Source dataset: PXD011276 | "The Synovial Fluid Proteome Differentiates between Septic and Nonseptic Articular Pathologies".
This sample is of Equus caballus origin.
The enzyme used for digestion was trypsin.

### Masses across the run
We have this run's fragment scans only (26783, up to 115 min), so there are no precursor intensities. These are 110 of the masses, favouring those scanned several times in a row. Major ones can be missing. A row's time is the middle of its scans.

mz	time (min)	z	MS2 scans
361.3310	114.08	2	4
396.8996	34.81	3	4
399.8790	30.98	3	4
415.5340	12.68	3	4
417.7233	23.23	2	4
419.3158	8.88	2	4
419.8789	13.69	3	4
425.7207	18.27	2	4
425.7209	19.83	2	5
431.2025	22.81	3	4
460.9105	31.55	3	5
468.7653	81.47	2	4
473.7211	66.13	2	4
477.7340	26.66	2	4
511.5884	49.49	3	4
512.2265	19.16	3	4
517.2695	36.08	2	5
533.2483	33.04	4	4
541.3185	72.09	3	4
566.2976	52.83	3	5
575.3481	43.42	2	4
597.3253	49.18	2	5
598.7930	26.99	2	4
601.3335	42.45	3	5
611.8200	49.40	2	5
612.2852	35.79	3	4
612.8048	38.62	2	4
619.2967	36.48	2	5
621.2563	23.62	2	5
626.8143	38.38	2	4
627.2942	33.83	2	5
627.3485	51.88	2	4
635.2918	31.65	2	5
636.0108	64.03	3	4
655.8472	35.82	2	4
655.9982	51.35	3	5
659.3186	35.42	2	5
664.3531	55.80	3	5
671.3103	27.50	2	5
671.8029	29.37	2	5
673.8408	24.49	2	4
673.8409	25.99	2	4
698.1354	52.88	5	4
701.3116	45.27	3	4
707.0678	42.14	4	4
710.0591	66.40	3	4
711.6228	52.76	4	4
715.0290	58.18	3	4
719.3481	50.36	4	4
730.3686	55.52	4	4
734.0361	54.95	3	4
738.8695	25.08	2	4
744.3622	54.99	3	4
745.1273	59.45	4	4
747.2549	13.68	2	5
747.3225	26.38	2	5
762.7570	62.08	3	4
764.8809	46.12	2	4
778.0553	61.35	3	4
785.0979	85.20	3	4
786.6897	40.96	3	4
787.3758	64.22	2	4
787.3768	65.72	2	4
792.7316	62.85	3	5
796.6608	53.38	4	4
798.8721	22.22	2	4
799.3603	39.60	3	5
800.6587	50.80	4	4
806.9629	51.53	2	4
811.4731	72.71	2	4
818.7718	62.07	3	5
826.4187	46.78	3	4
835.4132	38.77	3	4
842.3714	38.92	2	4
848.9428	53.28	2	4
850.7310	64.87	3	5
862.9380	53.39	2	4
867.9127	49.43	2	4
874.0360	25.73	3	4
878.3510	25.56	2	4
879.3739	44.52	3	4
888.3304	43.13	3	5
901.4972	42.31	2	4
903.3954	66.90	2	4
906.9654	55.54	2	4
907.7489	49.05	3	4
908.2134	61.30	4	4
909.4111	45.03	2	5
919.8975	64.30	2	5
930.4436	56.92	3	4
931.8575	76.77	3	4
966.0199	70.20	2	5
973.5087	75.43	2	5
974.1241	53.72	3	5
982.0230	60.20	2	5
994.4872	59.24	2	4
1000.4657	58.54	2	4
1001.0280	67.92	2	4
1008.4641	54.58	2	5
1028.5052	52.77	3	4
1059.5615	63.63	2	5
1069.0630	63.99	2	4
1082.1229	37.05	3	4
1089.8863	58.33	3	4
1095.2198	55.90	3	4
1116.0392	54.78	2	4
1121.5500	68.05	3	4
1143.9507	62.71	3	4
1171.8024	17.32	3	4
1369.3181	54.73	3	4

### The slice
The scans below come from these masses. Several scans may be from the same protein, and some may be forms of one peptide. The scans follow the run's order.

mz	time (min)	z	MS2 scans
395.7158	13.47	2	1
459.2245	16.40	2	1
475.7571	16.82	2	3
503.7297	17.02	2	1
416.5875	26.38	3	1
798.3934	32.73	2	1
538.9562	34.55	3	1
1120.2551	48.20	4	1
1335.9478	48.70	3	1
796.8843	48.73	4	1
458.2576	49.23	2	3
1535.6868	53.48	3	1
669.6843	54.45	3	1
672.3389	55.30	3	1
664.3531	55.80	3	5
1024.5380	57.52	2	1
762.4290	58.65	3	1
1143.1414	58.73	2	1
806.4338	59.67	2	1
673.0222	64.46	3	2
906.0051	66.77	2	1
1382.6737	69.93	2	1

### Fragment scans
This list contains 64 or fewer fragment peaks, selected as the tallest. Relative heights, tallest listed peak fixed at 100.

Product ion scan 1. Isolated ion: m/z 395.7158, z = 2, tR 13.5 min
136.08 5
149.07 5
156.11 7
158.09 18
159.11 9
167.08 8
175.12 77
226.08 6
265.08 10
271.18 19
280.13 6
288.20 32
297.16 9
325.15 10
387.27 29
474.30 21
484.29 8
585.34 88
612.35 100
Annotation:
175.12 → y1
288.20 → y2
387.27 → y3
474.30 → y4
158.09 → y1-NH3
271.18 → y2-NH3
585.34 → y5-NH3
Proposed sequence: MGQSVLR
Conf.: 0.90
Protein: Glutamate receptor (GRIA3, F6SWX4)

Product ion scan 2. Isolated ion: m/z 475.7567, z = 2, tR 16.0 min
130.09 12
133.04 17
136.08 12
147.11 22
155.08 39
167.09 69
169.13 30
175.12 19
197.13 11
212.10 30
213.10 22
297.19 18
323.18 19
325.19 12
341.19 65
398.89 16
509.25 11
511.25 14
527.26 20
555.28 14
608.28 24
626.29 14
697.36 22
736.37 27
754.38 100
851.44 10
Annotation:
147.11 → y1
341.19 → y2
527.26 → y4
697.36 → y6
754.38 → y7
851.44 → y8
197.13 → b2
130.09 → y1-NH3
323.18 → y2-H2O
509.25 → y4-H2O
736.37 → y7-H2O
169.13 → a2
155.08 → internal-PG
212.10 → internal-PGG
325.19 → internal-PGGL
511.25 → internal-PGGLAD
Proposed sequence: VPGGLADH[+57.0215]K
Conf.: 0.75
Protein: Decorin (DCN, O46542), if the peptide is right

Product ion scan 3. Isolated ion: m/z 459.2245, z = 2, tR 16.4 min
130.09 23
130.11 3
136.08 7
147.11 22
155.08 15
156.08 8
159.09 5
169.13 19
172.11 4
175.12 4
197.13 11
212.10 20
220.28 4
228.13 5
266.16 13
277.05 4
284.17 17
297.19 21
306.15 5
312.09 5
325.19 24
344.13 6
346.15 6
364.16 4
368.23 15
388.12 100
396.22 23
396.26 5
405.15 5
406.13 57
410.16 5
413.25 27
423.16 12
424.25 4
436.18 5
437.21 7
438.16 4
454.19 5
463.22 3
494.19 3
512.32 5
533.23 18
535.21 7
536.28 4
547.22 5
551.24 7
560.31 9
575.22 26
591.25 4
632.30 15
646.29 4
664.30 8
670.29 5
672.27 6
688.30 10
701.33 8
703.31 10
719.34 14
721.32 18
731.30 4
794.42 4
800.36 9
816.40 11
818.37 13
Annotation:
147.11 → y1
284.17 → y2
423.16 → y3
494.19 → y4
664.30 → y6
721.32 → y7
818.37 → y8
197.13 → b2
424.25 → b5
130.09 → y1-NH3
266.16 → y2-H2O
405.15 → y3-H2O
406.13 → y3-NH3
646.29 → y6-H2O
703.31 → y7-H2O
800.36 → y8-H2O
169.13 → a2
396.26 → a5
212.10 → internal-PGG
228.13 → internal-GGL
325.19 → internal-PGGL
396.22 → internal-PGGLA
535.21 → internal-PGGLAD[+23.9581]
Proposed sequence: VPGGLADHK and an aluminium ion in place of three protons (+23.958 Da), position not fixed by the fragments
Conf.: 0.90
Protein: Decorin (DCN, O46542)

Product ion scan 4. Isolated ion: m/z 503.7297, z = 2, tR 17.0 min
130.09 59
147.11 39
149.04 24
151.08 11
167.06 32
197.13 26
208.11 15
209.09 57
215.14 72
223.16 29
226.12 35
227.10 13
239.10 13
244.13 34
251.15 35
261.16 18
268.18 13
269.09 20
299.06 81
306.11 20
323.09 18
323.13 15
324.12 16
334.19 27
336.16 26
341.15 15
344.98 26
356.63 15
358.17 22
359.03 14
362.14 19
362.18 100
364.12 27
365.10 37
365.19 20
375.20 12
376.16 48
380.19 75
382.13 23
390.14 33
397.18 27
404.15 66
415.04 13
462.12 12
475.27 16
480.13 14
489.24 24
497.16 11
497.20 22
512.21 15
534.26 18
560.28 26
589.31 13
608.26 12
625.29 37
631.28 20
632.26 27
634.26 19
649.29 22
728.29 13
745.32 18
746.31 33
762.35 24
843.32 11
Annotation:
147.11 → y1
261.16 → y2
375.20 → y3
380.19 → b3
632.26 → b5
746.31 → b6
130.09 → y1-NH3
244.13 → y2-NH3
358.17 → y3-NH3
497.16 → y4-NH3
362.18 → b3-H2O
475.27 → b4-H2O
728.29 → b6-H2O
843.32 → b7-NH3
215.14 → a2
390.14 → internal-HLD[+23.9581]
Proposed sequence: ELHLDNNK with an aluminium ion in place of three protons (+23.958 Da); the site is not settled
Conf.: 0.90
Protein: Decorin (DCN, O46542) (or a close relative)

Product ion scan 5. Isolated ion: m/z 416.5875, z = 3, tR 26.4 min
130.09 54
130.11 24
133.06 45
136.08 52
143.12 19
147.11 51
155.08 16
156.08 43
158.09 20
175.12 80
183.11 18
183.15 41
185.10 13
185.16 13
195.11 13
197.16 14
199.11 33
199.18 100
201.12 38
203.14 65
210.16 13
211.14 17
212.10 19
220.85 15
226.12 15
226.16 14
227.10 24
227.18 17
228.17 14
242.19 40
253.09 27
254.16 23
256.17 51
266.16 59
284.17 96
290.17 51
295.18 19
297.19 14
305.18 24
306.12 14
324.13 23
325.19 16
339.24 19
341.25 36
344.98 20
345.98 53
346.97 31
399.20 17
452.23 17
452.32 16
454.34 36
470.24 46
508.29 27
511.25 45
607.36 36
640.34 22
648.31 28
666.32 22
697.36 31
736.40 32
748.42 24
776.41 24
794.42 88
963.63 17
Annotation:
147.11 → y1
284.17 → y2
399.20 → y3
470.24 → y4
640.34 → y6
697.36 → y7
794.42 → y8
227.18 → b2
454.34 → b4
130.09 → y1-NH3
266.16 → y2-H2O
452.23 → y4-H2O
776.41 → y8-H2O
199.18 → a2
212.10 → internal-PGG
324.13 → internal-ADH
325.19 → internal-PGGL
341.25 → internal-IKV
511.25 → internal-PGGLAD
Proposed sequence: LIKVPGGLADHK
Conf.: 0.99
Protein: Decorin (DCN, O46542)

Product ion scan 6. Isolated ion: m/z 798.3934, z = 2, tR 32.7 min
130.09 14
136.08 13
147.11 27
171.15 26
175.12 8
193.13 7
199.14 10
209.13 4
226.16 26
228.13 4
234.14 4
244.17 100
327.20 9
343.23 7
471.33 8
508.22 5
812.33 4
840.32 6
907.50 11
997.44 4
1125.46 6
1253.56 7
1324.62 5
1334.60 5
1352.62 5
Annotation:
147.11 → y1
244.17 → y2
343.23 → y3
471.33 → y4
199.14 → b2
327.20 → b3
840.32 → b7
1125.46 → b10
1253.56 → b11
1352.62 → b12
130.09 → y1-NH3
226.16 → y2-H2O
1334.60 → b12-H2O
171.15 → a2
812.33 → a7
1324.62 → a12
228.13 → internal-VQ
Proposed sequence: VVQC[+57.0215]SDLGLDKVPK plus a calcium ion in place of two protons (+37.947 Da), site not determined
Conf.: 0.90
Protein: Decorin (DCN, O46542)

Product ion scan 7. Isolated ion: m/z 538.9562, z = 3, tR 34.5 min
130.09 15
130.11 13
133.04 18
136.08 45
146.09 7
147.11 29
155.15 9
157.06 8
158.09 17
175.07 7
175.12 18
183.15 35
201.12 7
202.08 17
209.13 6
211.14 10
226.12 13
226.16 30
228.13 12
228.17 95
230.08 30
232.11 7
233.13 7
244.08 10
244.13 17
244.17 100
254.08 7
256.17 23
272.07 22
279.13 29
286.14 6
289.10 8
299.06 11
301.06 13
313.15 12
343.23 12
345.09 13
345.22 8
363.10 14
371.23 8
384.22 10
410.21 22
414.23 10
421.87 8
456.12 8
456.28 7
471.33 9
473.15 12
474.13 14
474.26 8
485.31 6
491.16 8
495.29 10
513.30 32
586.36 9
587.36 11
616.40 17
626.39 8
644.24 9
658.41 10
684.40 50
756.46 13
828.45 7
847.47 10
Compared with scan 6, the neutral mass is about 19.07 Da heavier. Shared peaks include scan 6's y1, y2, y3 and y4.
Annotation:
147.11 → y1
244.17 → y2
343.23 → y3
471.33 → y4
586.36 → y5
756.46 → y7
256.17 → b2
384.22 → b3
130.09 → y1-NH3
226.16 → y2-H2O
228.17 → a2
286.14 → internal-DLG
345.09 → internal-C[+57.0215]SD-H2O
363.10 → internal-C[+57.0215]SD
414.23 → internal-GLDK
456.28 → internal-LDKV
491.16 → internal-QC[+57.0215]SD
133.04 → immonium C(cam)
Proposed sequence: [+57.0215]-VVQC[+57.0215]SDLGLDKVPK
Conf.: 0.70
Protein: Decorin (DCN, O46542), if the peptide is right

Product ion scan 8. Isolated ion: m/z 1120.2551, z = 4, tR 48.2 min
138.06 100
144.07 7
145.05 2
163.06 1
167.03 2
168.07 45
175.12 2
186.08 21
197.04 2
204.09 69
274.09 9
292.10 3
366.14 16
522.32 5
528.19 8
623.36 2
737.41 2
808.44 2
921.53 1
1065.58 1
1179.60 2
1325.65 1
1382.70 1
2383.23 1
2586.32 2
Annotation:
175.12 → y1
522.32 → y4
623.36 → y5
737.41 → y6
808.44 → y7
921.53 → y8
1065.58 → y10
138.06 → ox HexNAc fragment
144.07 → ox HexNAc fragment
168.07 → ox HexNAc-2H2O
186.08 → ox HexNAc-H2O
204.09 → ox HexNAc
366.14 → ox HexHexNAc
528.19 → ox Hex2HexNAc
2383.23 → Y0
2586.32 → Y1
Proposed sequence: LGLSFNSISAVDNGSLANTPHLR with an N-glycan of about 2093 Da, composition not settled, taking the precursor as the M+2 isotope peak
Conf.: 0.90
Protein: Decorin (DCN, O46542)

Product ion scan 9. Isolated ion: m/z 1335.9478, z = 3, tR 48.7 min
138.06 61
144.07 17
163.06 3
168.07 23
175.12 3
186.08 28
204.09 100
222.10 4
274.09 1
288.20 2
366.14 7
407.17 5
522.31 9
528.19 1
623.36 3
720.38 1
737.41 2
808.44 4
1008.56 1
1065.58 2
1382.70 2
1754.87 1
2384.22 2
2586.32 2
Annotation: -
Proposed sequence: unknown

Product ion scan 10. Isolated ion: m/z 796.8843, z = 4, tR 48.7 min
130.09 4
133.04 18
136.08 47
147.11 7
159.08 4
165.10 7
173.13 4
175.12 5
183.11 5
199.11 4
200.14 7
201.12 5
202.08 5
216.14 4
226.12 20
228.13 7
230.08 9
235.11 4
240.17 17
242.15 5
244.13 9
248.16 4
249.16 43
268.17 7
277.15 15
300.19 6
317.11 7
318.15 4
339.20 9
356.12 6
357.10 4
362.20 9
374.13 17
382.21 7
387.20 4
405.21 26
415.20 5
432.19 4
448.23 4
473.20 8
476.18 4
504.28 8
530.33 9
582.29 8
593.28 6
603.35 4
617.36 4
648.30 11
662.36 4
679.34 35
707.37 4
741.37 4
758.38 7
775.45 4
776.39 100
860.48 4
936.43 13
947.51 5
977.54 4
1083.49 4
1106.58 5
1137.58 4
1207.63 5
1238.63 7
Annotation:
147.11 → y1
248.16 → y2
362.20 → y3
582.29 → y5
679.34 → y6
776.39 → y7
936.43 → y8
1083.49 → y9
277.15 → b2
405.21 → b3
504.28 → b4
603.35 → b5
130.09 → y1-NH3
758.38 → y7-H2O
387.20 → b3-H2O
249.16 → a2
159.08 → internal-SA
173.13 → internal-IS-CO
183.11 → internal-IS-H2O
200.14 → internal-QV-CO
201.12 → internal-IS
202.08 → internal-SN
226.12 → internal-VGS-H2O
228.13 → internal-QV
230.08 → internal-ND
242.15 → internal-IQ
244.13 → internal-VGS
317.11 → internal-SND
318.15 → internal-PGY
374.13 → internal-GSND
415.20 → internal-PPGY
432.19 → internal-PGYN
133.04 → immonium C(cam)
136.08 → immonium Y
Proposed sequence: YIQVVYLHNNNISAVGSNDFC[+57.0215]PPGYNTK
Conf.: 0.90
Protein: Decorin (DCN, O46542)

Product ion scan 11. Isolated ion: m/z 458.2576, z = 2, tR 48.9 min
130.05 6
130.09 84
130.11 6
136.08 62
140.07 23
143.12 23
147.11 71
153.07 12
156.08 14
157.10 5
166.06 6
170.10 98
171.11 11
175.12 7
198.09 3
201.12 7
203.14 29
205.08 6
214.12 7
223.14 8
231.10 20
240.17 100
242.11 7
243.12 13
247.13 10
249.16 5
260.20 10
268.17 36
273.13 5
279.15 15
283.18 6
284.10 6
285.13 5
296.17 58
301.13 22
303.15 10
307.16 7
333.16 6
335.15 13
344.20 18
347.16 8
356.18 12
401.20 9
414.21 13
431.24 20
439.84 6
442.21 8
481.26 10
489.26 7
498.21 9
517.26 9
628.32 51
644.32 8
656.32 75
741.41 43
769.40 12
Annotation: -
Proposed sequence: not identified

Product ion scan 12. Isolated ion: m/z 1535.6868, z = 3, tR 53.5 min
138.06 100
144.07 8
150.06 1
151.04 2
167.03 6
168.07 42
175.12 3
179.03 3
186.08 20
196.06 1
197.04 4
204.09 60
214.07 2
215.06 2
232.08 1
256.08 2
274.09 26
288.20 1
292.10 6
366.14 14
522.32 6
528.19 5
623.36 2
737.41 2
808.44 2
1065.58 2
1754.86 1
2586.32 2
Annotation: -
Proposed sequence: not identified

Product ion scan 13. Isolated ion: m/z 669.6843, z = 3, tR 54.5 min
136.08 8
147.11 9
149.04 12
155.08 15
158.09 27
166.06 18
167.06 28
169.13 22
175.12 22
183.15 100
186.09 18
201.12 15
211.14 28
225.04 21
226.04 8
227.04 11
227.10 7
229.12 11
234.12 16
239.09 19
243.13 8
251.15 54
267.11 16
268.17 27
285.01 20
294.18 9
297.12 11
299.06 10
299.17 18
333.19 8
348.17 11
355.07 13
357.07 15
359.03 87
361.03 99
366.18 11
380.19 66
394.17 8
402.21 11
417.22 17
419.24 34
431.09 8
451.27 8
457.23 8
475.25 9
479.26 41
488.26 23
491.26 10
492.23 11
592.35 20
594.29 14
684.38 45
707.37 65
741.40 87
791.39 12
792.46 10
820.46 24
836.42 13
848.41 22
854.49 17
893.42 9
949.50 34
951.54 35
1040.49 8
Annotation:
175.12 → y1
419.24 → y3
791.39 → y6
848.41 → y7
251.15 → b2
380.19 → b3
479.26 → b4
592.35 → b5
707.37 → b6
820.46 → b7
949.50 → b8
475.25 → b8 2+
158.09 → y1-NH3
402.21 → y3-NH3
451.27 → a4
792.46 → a7
268.17 → internal-PLG
348.17 → internal-HEV-H2O
366.18 → internal-HEV
457.23 → internal-EVLD
Proposed sequence: IHEVLDLEPLGP[+15.9949]VC[+57.0215]PFR
Conf.: 0.75
Protein: Decorin (DCN, O46542), if the peptide is right

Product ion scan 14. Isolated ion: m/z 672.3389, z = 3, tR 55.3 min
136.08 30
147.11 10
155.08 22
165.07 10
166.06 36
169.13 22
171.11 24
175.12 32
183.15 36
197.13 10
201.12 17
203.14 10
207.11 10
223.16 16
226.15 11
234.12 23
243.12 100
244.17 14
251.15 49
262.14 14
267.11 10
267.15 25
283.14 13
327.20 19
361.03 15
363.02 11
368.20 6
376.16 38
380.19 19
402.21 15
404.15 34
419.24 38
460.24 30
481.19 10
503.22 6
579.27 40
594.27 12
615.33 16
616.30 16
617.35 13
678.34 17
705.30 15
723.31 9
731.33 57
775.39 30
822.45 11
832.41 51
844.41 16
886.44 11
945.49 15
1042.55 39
Annotation:
175.12 → y1
419.24 → y3
579.27 → y4
678.34 → y5
775.39 → y6
832.41 → y7
945.49 → y8
1042.55 → y9
251.15 → b2
404.15 → b3
503.22 → b4
616.30 → b5
731.33 → b6
844.41 → b7
402.21 → y3-NH3
223.16 → a2
376.16 → a3
155.08 → internal-GP
169.13 → internal-PV-CO
171.11 → internal-LG
197.13 → internal-PV
481.19 → internal-E[+23.9581]VLD
Proposed sequence: IHEVLDLEPLGPVC[+57.0215]PFR and an aluminium ion in place of three protons (+23.958 Da), position not fixed by the fragments
Conf.: 0.90
Protein: Decorin (DCN, O46542)

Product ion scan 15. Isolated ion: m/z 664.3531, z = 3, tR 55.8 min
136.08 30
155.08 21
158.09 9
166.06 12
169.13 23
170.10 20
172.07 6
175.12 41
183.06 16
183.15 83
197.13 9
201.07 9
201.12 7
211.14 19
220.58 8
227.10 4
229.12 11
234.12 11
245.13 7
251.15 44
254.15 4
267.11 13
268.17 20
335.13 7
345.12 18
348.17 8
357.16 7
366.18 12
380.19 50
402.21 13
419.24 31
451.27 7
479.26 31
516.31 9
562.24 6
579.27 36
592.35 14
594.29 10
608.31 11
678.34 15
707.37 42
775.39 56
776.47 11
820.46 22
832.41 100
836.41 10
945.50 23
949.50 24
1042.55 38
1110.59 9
Relative to scan 14, the neutral mass is about 23.96 Da lighter. Recurring here: scan 14's y1, y3, y4, y5, y6, y7, y8 and y9. Moved by the same mass: that scan's b3 to 380.19, b4 to 479.26, b5 to 592.35, b6 to 707.37, b7 to 820.46.
Annotation:
175.12 → y1
419.24 → y3
579.27 → y4
678.34 → y5
775.39 → y6
832.41 → y7
945.50 → y8
1042.55 → y9
251.15 → b2
380.19 → b3
479.26 → b4
592.35 → b5
707.37 → b6
820.46 → b7
949.50 → b8
158.09 → y1-NH3
402.21 → y3-NH3
562.24 → y4-NH3
451.27 → a4
155.08 → internal-GP
169.13 → internal-PV-CO
183.15 → internal-PL-CO
197.13 → internal-PV
201.12 → internal-EV-CO
211.14 → internal-PL
227.10 → internal-EP
229.12 → internal-EV
254.15 → internal-GPV
267.11 → internal-HE
268.17 → internal-PLG
348.17 → internal-HEV-H2O
357.16 → internal-PVC[+57.0215]
366.18 → internal-HEV
Proposed sequence: IHEVLDLEPLGPVC[+57.0215]PFR
Conf.: 0.99
Protein: Decorin (DCN, O46542)

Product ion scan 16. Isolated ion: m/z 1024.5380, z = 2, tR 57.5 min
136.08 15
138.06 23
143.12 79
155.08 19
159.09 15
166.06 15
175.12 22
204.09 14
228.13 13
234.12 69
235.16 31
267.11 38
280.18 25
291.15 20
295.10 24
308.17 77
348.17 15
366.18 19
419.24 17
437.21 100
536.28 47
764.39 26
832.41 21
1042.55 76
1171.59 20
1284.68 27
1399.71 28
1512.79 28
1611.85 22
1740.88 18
Relative to scan 15, the neutral mass is about 57.02 Da heavier. The peaks in common include that scan's y1, y3, y7 and y9. Moved by the same mass: scan 15's b2 to 308.17, b3 to 437.21, b4 to 536.28, b6 to 764.39.
Annotation:
175.12 → y1
419.24 → y3
832.41 → y7
1042.55 → y9
1171.59 → y10
1284.68 → y11
1399.71 → y12
1512.79 → y13
1611.85 → y14
308.17 → b2
437.21 → b3
536.28 → b4
764.39 → b6
143.12 → a1
280.18 → a2
155.08 → internal-GP
267.11 → internal-HE
348.17 → internal-HEV-H2O
366.18 → internal-HEV
Proposed sequence: [+57.0215]-IHEVLDLEPLGPVC[+57.0215]PFR
Conf.: 0.55
Other possibilities: IH[+57.0215]EVLDLEPLGPVC[+57.0215]PFR, probability 0.15
Protein: Decorin (DCN, O46542), if the peptide is right

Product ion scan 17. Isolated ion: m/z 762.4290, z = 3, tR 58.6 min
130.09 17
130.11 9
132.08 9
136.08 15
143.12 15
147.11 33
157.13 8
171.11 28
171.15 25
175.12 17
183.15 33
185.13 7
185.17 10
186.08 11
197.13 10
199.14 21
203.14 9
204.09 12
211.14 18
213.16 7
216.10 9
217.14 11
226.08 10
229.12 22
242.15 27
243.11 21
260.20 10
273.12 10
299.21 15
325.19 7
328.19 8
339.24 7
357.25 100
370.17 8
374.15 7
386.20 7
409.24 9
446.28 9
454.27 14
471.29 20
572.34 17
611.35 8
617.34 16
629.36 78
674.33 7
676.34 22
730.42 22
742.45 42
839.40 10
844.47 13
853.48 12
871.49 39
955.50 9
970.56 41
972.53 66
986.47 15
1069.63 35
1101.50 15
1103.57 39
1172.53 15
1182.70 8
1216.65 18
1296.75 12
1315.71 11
Annotation:
147.11 → y1
260.20 → y2
357.25 → y3
471.29 → y4
572.34 → y5
629.36 → y6
742.45 → y7
871.49 → y8
970.56 → y9
1069.63 → y10
1182.70 → y11
299.21 → b3
446.28 → b4
617.34 → b6
730.42 → b7
844.47 → b8
972.53 → b9
1103.57 → b10
1216.65 → b11
1315.71 → b12
130.09 → y1-NH3
339.24 → y3-H2O
454.27 → y4-NH3
611.35 → y6-H2O
853.48 → y8-H2O
955.50 → b9-NH3
143.12 → internal-AV-CO
171.11 → internal-AV
171.15 → internal-VV-CO
183.15 → internal-PL-CO
185.17 → internal-IV-CO
199.14 → internal-VV
211.14 → internal-PL
213.16 → internal-IV
216.10 → internal-TN
229.12 → internal-VE
243.11 → internal-NQ
273.12 → internal-GTN
325.19 → internal-NPL
328.19 → internal-VVE
370.17 → internal-GTNP
374.15 → internal-NQM
386.20 → internal-LGTN
Proposed sequence: KAVFNGLNQMIVVELGTNPLK
Conf.: 0.99
Protein: Decorin (DCN, O46542)

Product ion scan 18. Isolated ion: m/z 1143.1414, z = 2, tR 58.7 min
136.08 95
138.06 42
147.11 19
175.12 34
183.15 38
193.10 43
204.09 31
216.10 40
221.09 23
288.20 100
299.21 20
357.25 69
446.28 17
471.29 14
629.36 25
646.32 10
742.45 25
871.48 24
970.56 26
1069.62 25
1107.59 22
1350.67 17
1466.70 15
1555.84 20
Same neutral mass as scan 17, in a different charge state and at about the same time. Shared peaks include scan 17's y1, y3, y4, y6, y7, y8, y9 and y10.
Annotation:
147.11 → y1
357.25 → y3
471.29 → y4
629.36 → y6
742.45 → y7
871.48 → y8
970.56 → y9
1069.62 → y10
1555.84 → y14
299.21 → b3
446.28 → b4
Proposed sequence: KAVFNGLNQMIVVELGTNPLK
Conf.: 0.99
Protein: Decorin (DCN, O46542)

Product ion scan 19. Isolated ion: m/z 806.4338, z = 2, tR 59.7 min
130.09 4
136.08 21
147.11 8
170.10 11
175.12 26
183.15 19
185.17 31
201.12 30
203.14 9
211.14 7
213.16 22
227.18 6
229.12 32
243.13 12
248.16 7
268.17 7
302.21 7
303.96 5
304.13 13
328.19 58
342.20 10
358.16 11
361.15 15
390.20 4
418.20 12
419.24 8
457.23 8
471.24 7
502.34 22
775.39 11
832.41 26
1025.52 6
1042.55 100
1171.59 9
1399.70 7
Relative to scan 15, the neutral mass is about 379.18 Da lighter. The peaks in common include that scan's y1, y3, y6, y7 and y9. Moved by the same mass: scan 15's b5 to 213.16 (b2 here), b6 to 328.19 (b3 here).
Annotation:
175.12 → y1
419.24 → y3
775.39 → y6
832.41 → y7
1042.55 → y9
1171.59 → y10
1399.70 → y12
213.16 → b2
328.19 → b3
1025.52 → y9-NH3
185.17 → a2
183.15 → internal-PL-CO
201.12 → internal-LD-CO
211.14 → internal-PL
229.12 → internal-LD
243.13 → internal-LE
268.17 → internal-PLG
342.20 → internal-LDL
358.16 → internal-DLE
471.24 → internal-LDLE
Proposed sequence: VLDLEPLGPVC[+57.0215]PFR
Conf.: 0.99
Protein: Decorin (DCN, O46542)

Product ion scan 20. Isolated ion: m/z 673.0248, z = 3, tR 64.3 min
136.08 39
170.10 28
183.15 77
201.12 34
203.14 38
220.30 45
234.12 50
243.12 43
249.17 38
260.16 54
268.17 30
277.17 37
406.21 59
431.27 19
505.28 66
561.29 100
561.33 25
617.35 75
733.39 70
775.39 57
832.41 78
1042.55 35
Annotation:
775.39 → y6
832.41 → y7
1042.55 → y9
277.17 → b2
406.21 → b3
505.28 → b4
733.39 → b6
249.17 → a2
268.17 → internal-PLG
Proposed sequence: [+26.0157]-IHEVLDLEPLGPVC[+57.0215]PFR
Conf.: 0.40
Protein: Decorin (DCN, O46542), if the peptide is right

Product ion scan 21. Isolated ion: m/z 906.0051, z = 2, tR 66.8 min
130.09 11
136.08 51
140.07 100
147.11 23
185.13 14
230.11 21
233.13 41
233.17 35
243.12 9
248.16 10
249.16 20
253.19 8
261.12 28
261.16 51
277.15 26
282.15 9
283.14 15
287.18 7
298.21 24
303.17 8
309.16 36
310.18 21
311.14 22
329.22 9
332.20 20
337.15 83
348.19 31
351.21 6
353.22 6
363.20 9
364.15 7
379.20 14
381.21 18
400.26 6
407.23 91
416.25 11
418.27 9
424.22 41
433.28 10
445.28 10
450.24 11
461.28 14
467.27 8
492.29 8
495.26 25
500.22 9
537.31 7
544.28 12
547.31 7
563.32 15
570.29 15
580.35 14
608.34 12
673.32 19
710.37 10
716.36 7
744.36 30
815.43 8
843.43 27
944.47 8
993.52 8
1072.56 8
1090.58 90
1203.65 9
Annotation:
147.11 → y1
248.16 → y2
418.27 → y4
547.31 → y5
710.37 → y6
993.52 → y9
1090.58 → y10
1203.65 → y11
261.16 → b2
424.22 → b3
537.31 → b4
608.34 → b5
130.09 → y1-NH3
400.26 → y4-H2O
1072.56 → y10-H2O
233.17 → a2
580.35 → a5
282.15 → internal-PPS
298.21 → internal-LAL
348.19 → internal-YLA
364.15 → internal-YEA
381.21 → internal-PPSV
461.28 → internal-YLAL
495.26 → internal-FYLA
544.28 → internal-PPSVY
673.32 → internal-PPSVYE
136.08 → immonium Y
Proposed sequence: LFYLALPPSVYEAVTK
Conf.: 0.99
Protein: Glucose-6-phosphate 1-dehydrogenase (G6PD, F7DMG5)

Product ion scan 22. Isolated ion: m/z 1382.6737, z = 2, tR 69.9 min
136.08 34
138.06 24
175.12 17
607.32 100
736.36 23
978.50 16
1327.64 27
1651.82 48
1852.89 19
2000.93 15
Annotation:
175.12 → y1
607.32 → y5
736.36 → y6
978.50 → y8
1327.64 → y10
1651.82 → y13
1852.89 → y15
136.08 → immonium Y
Proposed sequence: ASYSGVSLFSNPVQYWEIQ[+0.9840]PSTFR
Conf.: 0.90
Protein: Decorin (DCN, O46542)

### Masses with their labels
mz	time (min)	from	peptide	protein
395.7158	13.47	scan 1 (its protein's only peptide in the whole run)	MGQSVLR	GRIA3 (rests on one peptide)
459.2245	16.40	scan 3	VPGGLADHK plus an aluminium ion in place of three protons (+23.958 Da), site not determined	DCN
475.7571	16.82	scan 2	VPGGLADH[+57.0215]K (uncertain)	DCN, if the peptide is right
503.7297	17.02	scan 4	ELHLDNNK with an aluminium ion in place of three protons (+23.958 Da) (unlocalised)	DCN (or a close relative)
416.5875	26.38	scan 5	LIKVPGGLADHK	DCN
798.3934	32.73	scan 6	VVQC[+57.0215]SDLGLDKVPK and a calcium ion in place of two protons (+37.947 Da), position not fixed by the fragments	DCN
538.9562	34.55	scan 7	[+57.0215]-VVQC[+57.0215]SDLGLDKVPK (uncertain)	DCN, if the peptide is right
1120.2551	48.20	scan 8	LGLSFNSISAVDNGSLANTPHLR, glycosylated (about 2093 Da of glycan, composition uncertain), taking the precursor as the M+2 isotope peak	DCN
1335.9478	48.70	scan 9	unassigned	-
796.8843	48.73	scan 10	YIQVVYLHNNNISAVGSNDFC[+57.0215]PPGYNTK	DCN
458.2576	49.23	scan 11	unassigned	-
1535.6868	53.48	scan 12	unassigned	-
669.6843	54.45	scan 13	IHEVLDLEPLGP[+15.9949]VC[+57.0215]PFR (uncertain)	DCN, if the peptide is right
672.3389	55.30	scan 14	IHEVLDLEPLGPVC[+57.0215]PFR with an aluminium ion in place of three protons (+23.958 Da); the site is not settled	DCN
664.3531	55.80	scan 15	IHEVLDLEPLGPVC[+57.0215]PFR	DCN
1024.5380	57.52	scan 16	[+57.0215]-IHEVLDLEPLGPVC[+57.0215]PFR (uncertain)	DCN, if the peptide is right
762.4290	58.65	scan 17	KAVFNGLNQMIVVELGTNPLK	DCN
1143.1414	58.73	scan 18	KAVFNGLNQMIVVELGTNPLK	DCN
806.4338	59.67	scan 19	VLDLEPLGPVC[+57.0215]PFR	DCN
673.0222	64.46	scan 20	[+26.0157]-IHEVLDLEPLGPVC[+57.0215]PFR (only a guess)	DCN, if the peptide is right
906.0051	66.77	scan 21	LFYLALPPSVYEAVTK	G6PD
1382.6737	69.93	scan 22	ASYSGVSLFSNPVQYWEIQ[+0.9840]PSTFR	DCN

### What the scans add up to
- Scans 3, 4, 5, 6, 8, 10, 14, 15, 17, 18, 19 and 22: 10 peptides of Decorin (DCN, O46542). These scans cover residues 42-58, 65-78, 168-188, 251-321 and 323-346 of its 360 residues. 1 of the peptides could also come from a close relative. Scans 2, 7, 13, 16 and 20 may belong here too.